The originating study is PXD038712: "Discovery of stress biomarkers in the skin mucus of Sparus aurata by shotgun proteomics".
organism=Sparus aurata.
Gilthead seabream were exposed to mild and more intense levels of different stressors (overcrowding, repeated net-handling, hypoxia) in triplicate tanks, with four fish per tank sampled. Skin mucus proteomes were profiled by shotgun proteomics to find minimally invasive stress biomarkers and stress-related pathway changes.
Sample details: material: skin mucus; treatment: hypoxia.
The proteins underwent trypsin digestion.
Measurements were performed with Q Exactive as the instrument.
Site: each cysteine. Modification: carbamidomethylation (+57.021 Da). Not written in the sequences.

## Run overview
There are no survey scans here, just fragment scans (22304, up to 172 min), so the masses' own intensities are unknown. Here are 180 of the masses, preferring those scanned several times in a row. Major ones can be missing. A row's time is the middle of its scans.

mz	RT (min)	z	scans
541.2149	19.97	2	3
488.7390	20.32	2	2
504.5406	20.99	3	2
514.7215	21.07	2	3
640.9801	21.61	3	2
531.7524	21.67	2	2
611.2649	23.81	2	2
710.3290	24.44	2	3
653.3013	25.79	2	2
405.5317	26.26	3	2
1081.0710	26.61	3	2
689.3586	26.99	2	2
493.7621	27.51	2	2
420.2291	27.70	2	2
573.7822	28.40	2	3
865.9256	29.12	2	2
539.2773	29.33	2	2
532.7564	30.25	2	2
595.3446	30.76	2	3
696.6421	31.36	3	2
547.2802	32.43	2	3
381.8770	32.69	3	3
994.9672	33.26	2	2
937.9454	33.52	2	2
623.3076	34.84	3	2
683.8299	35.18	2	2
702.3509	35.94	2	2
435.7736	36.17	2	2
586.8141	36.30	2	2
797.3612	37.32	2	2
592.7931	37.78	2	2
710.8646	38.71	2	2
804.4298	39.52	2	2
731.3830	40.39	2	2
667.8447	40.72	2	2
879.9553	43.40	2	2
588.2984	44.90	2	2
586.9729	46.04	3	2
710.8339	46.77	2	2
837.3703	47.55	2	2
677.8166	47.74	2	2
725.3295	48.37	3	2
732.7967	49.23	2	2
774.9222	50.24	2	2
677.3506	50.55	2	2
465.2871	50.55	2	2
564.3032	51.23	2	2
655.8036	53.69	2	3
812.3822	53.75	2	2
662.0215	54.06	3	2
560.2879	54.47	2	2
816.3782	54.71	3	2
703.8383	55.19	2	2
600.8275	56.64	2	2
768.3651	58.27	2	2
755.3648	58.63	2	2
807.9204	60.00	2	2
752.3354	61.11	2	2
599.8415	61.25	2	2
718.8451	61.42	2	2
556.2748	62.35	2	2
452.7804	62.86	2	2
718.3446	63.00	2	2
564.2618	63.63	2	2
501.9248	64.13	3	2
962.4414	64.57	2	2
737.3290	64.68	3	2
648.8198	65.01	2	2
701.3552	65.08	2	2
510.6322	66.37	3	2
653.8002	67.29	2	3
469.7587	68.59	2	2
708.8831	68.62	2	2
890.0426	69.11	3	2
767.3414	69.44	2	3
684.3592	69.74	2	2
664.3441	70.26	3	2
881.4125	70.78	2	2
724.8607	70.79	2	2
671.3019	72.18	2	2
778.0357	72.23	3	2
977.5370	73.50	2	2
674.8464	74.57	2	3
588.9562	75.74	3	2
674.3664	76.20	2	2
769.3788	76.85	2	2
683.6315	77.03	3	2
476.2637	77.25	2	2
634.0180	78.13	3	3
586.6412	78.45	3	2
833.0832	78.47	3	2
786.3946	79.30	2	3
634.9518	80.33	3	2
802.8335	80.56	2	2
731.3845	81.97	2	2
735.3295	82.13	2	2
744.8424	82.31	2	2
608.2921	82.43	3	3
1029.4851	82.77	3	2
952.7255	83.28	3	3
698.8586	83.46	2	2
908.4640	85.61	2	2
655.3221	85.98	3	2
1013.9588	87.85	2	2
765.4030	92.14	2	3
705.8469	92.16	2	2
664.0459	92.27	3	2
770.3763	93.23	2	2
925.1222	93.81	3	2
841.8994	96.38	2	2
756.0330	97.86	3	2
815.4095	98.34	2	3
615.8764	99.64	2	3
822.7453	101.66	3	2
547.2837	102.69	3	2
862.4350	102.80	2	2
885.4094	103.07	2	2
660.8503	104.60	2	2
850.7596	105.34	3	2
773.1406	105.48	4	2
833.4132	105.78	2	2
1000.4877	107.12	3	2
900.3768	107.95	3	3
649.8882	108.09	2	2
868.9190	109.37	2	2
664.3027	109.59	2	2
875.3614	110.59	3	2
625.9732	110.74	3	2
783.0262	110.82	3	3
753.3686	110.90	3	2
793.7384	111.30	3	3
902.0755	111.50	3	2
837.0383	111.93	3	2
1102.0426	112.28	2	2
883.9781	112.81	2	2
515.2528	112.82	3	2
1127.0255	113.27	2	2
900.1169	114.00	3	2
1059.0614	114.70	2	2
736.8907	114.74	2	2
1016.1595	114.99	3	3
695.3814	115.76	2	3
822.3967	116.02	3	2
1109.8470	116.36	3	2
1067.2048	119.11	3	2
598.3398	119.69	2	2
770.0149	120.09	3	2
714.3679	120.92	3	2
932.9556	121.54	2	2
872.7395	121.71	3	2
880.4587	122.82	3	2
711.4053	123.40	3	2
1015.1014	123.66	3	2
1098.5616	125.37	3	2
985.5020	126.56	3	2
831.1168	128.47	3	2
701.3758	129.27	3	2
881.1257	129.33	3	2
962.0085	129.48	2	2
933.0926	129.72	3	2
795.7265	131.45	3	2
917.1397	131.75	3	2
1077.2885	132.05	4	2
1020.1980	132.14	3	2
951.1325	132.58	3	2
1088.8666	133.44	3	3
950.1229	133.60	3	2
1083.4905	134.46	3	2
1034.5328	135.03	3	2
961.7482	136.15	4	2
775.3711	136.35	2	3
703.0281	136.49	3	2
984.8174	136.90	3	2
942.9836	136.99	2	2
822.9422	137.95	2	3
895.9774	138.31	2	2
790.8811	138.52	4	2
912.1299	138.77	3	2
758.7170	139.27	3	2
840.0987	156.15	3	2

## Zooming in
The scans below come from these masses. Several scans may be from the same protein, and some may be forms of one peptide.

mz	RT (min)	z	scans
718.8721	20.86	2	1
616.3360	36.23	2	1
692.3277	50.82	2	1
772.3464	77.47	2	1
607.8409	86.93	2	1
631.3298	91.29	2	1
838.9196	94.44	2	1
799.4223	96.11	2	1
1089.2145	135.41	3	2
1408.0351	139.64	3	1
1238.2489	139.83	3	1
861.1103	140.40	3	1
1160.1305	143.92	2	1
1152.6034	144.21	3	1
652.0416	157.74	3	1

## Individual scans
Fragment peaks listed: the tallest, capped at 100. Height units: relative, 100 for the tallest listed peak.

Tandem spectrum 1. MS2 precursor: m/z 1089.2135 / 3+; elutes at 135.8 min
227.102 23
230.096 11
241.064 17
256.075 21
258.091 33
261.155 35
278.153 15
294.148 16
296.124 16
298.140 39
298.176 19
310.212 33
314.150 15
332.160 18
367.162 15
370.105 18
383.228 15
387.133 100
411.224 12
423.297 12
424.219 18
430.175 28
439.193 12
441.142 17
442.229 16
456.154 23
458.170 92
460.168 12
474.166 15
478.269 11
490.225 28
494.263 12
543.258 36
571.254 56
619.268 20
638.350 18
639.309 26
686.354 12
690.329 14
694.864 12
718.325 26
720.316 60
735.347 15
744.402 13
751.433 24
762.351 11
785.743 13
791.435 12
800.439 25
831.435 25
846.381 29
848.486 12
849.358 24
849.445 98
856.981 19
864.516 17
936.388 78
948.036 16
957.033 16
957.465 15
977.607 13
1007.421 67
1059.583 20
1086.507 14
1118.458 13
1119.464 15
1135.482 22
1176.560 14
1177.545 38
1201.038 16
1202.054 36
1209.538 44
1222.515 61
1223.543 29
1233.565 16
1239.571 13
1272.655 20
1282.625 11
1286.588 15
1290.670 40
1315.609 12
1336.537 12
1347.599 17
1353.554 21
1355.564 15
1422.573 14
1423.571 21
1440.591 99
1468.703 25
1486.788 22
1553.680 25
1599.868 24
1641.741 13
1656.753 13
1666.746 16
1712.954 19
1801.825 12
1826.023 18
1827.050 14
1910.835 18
Call: ETAHLSPIPLSGSPVLLISMSQASETENDNK
Chance of being right: 99%
Protein: protein-arginine deiminase (PADI1, A0A671YIK1)
Annotated peaks:
  1440.591 y13
  849.445 b8
  936.388 y8
  1007.421 y9
  1222.515 y11
  720.316 y6
  1290.670 b13
  261.155 y2
  310.212 int. PVL
  490.225 y4
  639.309 b6
  831.435 b8-H2O
  800.439 b16++
  1553.680 y14
  849.358 y7
  1599.868 b16
  1486.788 b15
  1135.482 y10
  1423.571 y13-NH3
  1353.554 y12
  1059.583 b10
  1272.655 b13-H2O
  619.268 y5
  298.176 int. LSP
  856.981 b17++
  1712.954 b17
  1826.023 b18
  948.036 b19-H2O++
  442.229 int. PLSGS
  1666.746 y15
  957.033 b19++
  1119.464 y10-NH3 iso1
  1422.573 y13-H2O
  1118.458 y10-NH3
  460.168 int. TEND
  791.435 b16-H2O++
  423.297 int. PVLL
  1336.537 y12-NH3
  439.193 b4

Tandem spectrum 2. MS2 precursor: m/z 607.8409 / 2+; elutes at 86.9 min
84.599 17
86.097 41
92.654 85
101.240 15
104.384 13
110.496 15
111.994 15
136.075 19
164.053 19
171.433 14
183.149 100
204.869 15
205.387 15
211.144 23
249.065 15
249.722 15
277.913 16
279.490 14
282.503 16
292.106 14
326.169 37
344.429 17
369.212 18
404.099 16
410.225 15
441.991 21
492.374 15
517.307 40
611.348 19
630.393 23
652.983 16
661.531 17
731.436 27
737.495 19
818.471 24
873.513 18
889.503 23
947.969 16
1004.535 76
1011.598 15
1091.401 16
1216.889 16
Call: PLDASTILASAR
Chance of being right: 99%
Protein: Transketolase (TKTL2, A0A671USA3)
Annotated peaks:
  183.149 a2
  1004.535 y10
  86.097 L/I immonium
  517.307 y5
  326.169 b3
  731.436 y7
  818.471 y8
  889.503 y9
  630.393 y6
  211.144 b2

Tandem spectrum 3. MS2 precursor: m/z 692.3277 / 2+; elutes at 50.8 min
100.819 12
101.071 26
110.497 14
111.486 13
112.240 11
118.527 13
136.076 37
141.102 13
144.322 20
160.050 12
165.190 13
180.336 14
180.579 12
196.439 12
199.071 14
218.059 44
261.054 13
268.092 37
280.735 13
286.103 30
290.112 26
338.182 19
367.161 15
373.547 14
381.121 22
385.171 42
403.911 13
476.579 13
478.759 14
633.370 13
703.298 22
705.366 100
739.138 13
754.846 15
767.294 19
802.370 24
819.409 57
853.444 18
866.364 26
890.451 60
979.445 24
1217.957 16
Call: GCYLANPNGVYR
Chance of being right: 99%
Protein: Microfibril-associated glycoprotein 4-like (LOC115578174, A0A671WQ34)
Annotated peaks:
  705.366 y6
  890.451 y8
  819.409 y7
  218.059 b2
  136.076 Y immonium
  381.121 b3
  338.182 y2

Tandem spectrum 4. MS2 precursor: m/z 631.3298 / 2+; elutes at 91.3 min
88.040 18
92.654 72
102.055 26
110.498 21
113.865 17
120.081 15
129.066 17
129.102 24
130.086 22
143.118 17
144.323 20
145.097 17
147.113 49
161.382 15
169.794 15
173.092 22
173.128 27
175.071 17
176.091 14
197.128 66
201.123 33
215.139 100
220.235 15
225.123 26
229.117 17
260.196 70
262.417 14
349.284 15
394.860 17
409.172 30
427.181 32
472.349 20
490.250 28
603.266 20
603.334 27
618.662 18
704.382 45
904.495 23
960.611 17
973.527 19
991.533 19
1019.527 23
Call: ELDSLTLDDIK
Chance of being right: 99%
Protein: 26S proteasome non-ATPase regulatory subunit 3 (PSMD3, A0A671WHM3)
Annotated peaks:
  215.139 a2
  260.196 y2
  147.113 y1
  704.382 y6
  201.123 int. SL
  427.181 b4-H2O
  490.250 y4
  173.128 int. SL-CO
  603.334 y5
  225.123 b2-H2O
  102.055 a1
  129.102 y1-H2O
  1019.527 y9
  904.495 y8
  130.086 y1-NH3
  88.040 D immonium
  229.117 int. LD

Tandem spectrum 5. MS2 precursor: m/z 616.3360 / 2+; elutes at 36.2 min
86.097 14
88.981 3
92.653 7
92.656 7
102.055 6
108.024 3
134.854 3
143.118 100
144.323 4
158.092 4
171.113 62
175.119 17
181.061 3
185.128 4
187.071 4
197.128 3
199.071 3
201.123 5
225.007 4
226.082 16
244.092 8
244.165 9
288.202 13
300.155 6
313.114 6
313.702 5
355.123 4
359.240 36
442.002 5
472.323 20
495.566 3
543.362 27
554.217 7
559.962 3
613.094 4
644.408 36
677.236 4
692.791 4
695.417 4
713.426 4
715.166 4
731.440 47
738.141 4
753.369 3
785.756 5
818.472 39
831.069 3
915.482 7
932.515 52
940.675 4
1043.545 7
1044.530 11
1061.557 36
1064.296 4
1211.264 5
Call: AVENSSTAIAIR
Chance of being right: 99%
Protein: Proteasome subunit alpha type (PSMA3, A0A671YKE2)
Annotated peaks:
  143.118 a2
  171.113 b2
  932.515 y9
  731.440 y7
  818.472 y8
  359.240 y3
  1061.557 y10
  644.408 y6
  543.362 y5
  472.323 y4
  175.119 y1
  226.082 int. EN-H2O
  86.097 L/I immonium
  288.202 y2
  1044.530 y10-NH3
  244.092 int. EN
  1043.545 y10-H2O
  915.482 y9-NH3
  102.055 E immonium
  300.155 b3
  313.702 y6-H2O++
  713.426 y7-H2O
  185.128 int. AI
  158.092 y1-NH3

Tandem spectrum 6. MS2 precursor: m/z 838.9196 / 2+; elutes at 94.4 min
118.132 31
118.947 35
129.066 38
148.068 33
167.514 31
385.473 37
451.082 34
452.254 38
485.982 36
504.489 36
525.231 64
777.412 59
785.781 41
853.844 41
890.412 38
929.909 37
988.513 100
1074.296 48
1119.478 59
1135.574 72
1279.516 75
Call: QEGNIFPNPDATFVK
Chance of being right: 60%
Protein: FACT complex subunit (SUPT16H, A0A671XDS0), if the peptide is right
Annotated peaks:
  988.513 y9
  1135.574 y10
  525.231 b5-NH3
  777.412 y7

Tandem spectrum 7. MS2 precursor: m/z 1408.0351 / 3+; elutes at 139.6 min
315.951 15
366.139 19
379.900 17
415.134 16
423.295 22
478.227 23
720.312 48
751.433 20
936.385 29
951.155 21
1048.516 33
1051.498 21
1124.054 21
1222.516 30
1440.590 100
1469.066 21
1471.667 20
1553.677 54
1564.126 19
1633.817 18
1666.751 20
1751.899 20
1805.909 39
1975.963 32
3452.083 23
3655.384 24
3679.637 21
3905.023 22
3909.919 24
Call: YNISPQ(+0.98)PRETAHLSPIPLSGSPVLLISMSQASETENDNK
Chance of being right: 20%
Alternative assignments: YNISPQPR(+0.98)ETAHLSPIPLSGSPVLLISMSQASETENDNK (20%); YN(+0.98)ISPQPRETAHLSPIPLSGSPVLLISMSQASETENDNK (10%)
These differ only in where the modification sits.
Protein: protein-arginine deiminase (PADI1, A0A671YIK1), if the peptide is right
Annotated peaks for the leading candidate:
  1440.590 y13
  1553.677 y14
  720.312 y6
  1805.909 b16
  1975.963 y18
  1222.516 y11
  936.385 y8
  478.227 b4
  423.295 int. PVLL
  1051.498 y20-H2O++
  1124.054 b21++
  1666.751 y15
  1751.899 b33++

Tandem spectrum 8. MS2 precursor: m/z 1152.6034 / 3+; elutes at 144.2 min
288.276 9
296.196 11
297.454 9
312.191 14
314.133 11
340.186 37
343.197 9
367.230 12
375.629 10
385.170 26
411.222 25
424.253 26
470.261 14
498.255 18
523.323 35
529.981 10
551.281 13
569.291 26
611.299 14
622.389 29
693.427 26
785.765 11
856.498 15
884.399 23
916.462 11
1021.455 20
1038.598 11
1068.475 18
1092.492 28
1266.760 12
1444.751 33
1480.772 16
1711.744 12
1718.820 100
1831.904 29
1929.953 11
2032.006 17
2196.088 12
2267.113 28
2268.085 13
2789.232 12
Call: ASPEIAPVVQVVAYTVLPSETVIAHSADFSTEK
Chance of being right: 90%
Protein: Alpha-2-macroglobulin domain-containing protein (LOC115568597, A0A671V1M2)
Annotated peaks:
  1718.820 y16
  340.186 int. PEI
  523.323 int. PVVQV
  1831.904 y17
  622.389 int. PVVQVV
  1092.492 y10
  569.291 b6
  424.253 int. PVVQ
  385.170 b4
  411.222 int. PEIA
  884.399 y8
  1021.455 y9
  498.255 b5
  2032.006 y19
  611.299 y5
  470.261 a5
  551.281 b6-H2O
  367.230 int. APVV
  296.196 int. PVV
  314.133 int. SPE
  916.462 y17++

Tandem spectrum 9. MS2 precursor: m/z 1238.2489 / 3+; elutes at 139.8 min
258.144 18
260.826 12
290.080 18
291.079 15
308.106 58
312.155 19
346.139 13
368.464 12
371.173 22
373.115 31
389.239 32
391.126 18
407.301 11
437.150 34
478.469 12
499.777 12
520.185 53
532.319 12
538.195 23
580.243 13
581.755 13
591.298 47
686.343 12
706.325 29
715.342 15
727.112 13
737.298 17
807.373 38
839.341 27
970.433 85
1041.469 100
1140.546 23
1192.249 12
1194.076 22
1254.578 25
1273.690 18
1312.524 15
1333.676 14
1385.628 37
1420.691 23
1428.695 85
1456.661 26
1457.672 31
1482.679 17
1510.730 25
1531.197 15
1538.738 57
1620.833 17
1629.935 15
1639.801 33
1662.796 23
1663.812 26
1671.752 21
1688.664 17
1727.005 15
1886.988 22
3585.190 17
Call: FCETVGYPCLVRPSYVLSGAAMNVAYTDSDLEK
Chance of being right: 99%
Protein: Multifunctional protein CAD (CAD, A0A671UB43)
Annotated peaks:
  1041.469 y9
  1428.695 y26++
  970.433 y8
  308.106 b2
  1538.738 y28++
  520.185 b4-H2O
  591.298 y5
  807.373 y7
  1385.628 y12
  437.150 b3
  389.239 y3
  1457.672 y13 iso1
  373.115 int. CET-H2O
  706.325 y6
  839.341 b7-H2O
  1456.661 y13
  1254.578 y11
  538.195 b4
  1140.546 y10
  1194.076 y22++
  371.173 int. PCL
  1671.752 y16
  391.126 int. CET
  258.144 y2-H2O
  290.080 int. CE
  1482.679 b12

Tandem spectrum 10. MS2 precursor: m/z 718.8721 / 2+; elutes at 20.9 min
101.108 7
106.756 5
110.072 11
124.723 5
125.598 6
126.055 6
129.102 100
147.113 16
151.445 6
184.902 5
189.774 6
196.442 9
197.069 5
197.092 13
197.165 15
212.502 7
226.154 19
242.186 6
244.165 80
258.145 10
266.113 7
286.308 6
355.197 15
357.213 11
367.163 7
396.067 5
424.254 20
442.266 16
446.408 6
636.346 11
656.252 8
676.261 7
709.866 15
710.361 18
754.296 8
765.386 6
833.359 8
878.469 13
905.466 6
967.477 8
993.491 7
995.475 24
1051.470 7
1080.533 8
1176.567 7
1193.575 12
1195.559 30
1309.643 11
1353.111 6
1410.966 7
Call: KIDSDLEGHPTPK
Chance of being right: 99%
Protein: Transketolase (TKTL2, A0A671USA3)
Annotated peaks:
  129.102 y1-H2O
  244.165 y2
  1195.559 y11
  995.475 b9
  424.254 y4-H2O
  226.154 y2-H2O
  710.361 prec-NH3++
  442.266 y4
  147.113 y1
  709.866 prec-H2O++
  878.469 y8
  1193.575 b11
  357.213 b3
  636.346 y6
  110.072 H immonium
  1080.533 y10
  967.477 a9
  1176.567 b11-NH3
  993.491 y9
  101.108 a1
  765.386 y7
  242.186 b2

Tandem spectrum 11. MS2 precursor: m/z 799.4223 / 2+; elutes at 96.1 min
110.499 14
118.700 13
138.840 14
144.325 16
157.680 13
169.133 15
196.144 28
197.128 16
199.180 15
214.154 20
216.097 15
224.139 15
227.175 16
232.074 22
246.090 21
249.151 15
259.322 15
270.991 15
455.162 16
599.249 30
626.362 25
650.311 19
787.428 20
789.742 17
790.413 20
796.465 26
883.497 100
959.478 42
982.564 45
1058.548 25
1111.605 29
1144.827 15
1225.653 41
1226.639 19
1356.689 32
Call: QLMNEVSGLSLGPPR
Chance of being right: 99%
Protein: N-acetylneuraminate lyase (npl, A0A671X4G8)
Annotated peaks:
  883.497 y9
  982.564 y10
  1225.653 y12
  1356.689 y13
  599.249 b5-NH3
  1111.605 y11
  796.465 y8
  626.362 y6
  246.090 int. MN
  214.154 a2
  790.413 prec-H2O++
  224.139 b2-H2O

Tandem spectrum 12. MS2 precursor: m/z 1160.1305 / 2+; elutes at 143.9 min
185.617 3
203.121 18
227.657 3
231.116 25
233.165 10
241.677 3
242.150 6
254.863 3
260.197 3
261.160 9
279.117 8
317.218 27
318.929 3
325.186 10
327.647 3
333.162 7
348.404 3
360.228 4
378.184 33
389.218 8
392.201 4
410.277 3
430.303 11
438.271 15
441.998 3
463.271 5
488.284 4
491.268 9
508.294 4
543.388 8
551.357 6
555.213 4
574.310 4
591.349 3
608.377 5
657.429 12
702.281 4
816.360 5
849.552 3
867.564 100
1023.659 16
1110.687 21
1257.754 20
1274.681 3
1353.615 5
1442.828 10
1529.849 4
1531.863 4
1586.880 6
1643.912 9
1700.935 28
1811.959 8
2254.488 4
Call: VMFLQGGGSGQFSGVPLNLIGLK
Chance of being right: 99%
Protein: Phosphoserine aminotransferase (PSAT1, A0A671XPG8)
Annotated peaks:
  867.564 y8
  378.184 b3
  1700.935 y18
  317.218 y3
  231.116 b2
  1110.687 y11
  1257.754 y12
  203.121 a2
  1023.659 y10
  438.271 int. PLNL
  657.429 y6
  430.303 y4
  233.165 int. FL-CO
  325.186 int. PLN
  1442.828 y14
  261.160 int. FL
  491.268 b4
  1643.912 y17
  389.218 int. FLQ
  543.388 y5
  1811.959 y19-NH3
  279.117 int. MF
  1586.880 y16
  242.150 int. LQ
  551.357 int. PLNLI
  463.271 a4
  1353.615 b14
  608.377 int. PLNLIG
  392.201 int. MFL
  260.197 y2

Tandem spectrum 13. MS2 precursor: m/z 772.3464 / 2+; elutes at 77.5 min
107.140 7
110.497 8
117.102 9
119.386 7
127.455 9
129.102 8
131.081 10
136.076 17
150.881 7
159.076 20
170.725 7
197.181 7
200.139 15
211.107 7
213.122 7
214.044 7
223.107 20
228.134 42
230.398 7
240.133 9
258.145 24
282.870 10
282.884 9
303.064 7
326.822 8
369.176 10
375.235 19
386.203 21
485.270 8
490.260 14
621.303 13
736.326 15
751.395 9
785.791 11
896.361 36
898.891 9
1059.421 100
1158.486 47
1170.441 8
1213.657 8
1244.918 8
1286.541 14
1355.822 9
Call: SAVQVYCDMDSLR
Chance of being right: 99%
Protein: a variant or close relative of Microfibril-associated glycoprotein 4-like (LOC115578174, A0A671WQ34)
Annotated peaks:
  1059.421 y8
  1158.486 y9
  228.134 int. VQ
  896.361 y7
  258.145 b3
  386.203 b4
  159.076 b2
  375.235 y3
  136.076 Y immonium
  200.139 int. VQ-CO
  736.326 y6
  490.260 y4
  1286.541 y10
  621.303 y5
  131.081 a2
  369.176 b4-NH3
  240.133 b3-H2O
  485.270 b5

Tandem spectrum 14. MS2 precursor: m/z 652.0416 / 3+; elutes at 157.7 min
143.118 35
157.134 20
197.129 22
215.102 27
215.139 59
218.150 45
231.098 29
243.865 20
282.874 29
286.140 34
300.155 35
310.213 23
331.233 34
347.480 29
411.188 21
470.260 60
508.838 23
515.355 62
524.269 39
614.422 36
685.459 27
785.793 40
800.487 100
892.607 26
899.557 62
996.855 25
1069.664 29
Call: ELADLLTEAVVDAVLAIAK
Chance of being right: 90%
Protein: Chaperonin containing TCP1, subunit 6A (zeta 1) (CCT6B, A0A671X5C7)
Annotated peaks:
  800.487 y8
  899.557 y9
  515.355 y5
  215.139 a2
  218.150 y2
  524.269 b5-H2O
  614.422 y6
  300.155 int. LAD
  331.233 y3
  286.140 int. VDA
  231.098 int. TE
  1069.664 y11
  215.102 int. VD
  685.459 y7
  411.188 b4-H2O

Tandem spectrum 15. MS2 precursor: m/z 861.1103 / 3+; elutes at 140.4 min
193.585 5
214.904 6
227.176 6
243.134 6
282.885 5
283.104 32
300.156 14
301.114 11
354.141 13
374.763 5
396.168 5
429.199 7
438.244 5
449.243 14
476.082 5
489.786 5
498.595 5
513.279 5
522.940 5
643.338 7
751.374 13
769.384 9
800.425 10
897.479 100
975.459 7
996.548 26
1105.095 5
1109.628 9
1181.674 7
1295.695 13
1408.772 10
Call: EGNANGTTLLEALDAIVPPSRPTDK with an M+2 precursor
Chance of being right: 90%
Protein: Elongation factor 1-alpha (LOC115578802, A0A671YVJ2)
Annotated peaks:
  897.479 y8
  283.104 b3-H2O
  996.548 y9
  449.243 y8++
  300.156 int. ALD
  354.141 b4-H2O
  1295.695 y12
  301.114 b3
  1408.772 y13
  800.425 y7
  1109.628 y10
  429.199 int. EALD
  243.134 int. LE
  227.176 int. LL
  438.244 int. PPSR

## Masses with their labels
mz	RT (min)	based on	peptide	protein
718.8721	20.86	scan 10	KIDSDLEGHPTPK	TKTL2
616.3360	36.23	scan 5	AVENSSTAIAIR	PSMA3
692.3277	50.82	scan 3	GCYLANPNGVYR	Microfibril-associated glycoprotein 4-like (A0A671WQ34)
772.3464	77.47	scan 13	SAVQVYCDMDSLR	a variant or close relative of Microfibril-associated glycoprotein 4-like (A0A671WQ34)
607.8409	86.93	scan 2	PLDASTILASAR	TKTL2
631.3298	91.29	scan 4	ELDSLTLDDIK	PSMD3
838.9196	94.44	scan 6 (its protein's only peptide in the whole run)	QEGNIFPNPDATFVK (uncertain)	SUPT16H, if the peptide is right (rests on one peptide)
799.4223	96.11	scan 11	QLMNEVSGLSLGPPR	npl
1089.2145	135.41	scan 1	ETAHLSPIPLSGSPVLLISMSQASETENDNK	PADI1
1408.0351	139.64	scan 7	YNISPQ(+0.98)PRETAHLSPIPLSGSPVLLISMSQASETENDNK (only a guess)	PADI1, if the peptide is right
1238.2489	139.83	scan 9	FCETVGYPCLVRPSYVLSGAAMNVAYTDSDLEK	CAD
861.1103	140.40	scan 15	EGNANGTTLLEALDAIVPPSRPTDK with an M+2 precursor	Elongation factor 1-alpha (A0A671YVJ2)
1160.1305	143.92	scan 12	VMFLQGGGSGQFSGVPLNLIGLK	PSAT1
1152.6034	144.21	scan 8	ASPEIAPVVQVVAYTVLPSETVIAHSADFSTEK	Alpha-2-macroglobulin domain-containing protein (A0A671V1M2)
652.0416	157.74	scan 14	ELADLLTEAVVDAVLAIAK	CCT6B

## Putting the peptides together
- Scans 2 and 10: 2 peptides of Transketolase (TKTL2, A0A671USA3). These scans cover residues 107-119 and 548-559 of its 632 residues.
- Scans 3 and 13: 2 peptides of Microfibril-associated glycoprotein 4-like (LOC115578174, A0A671WQ34) or of its close relatives.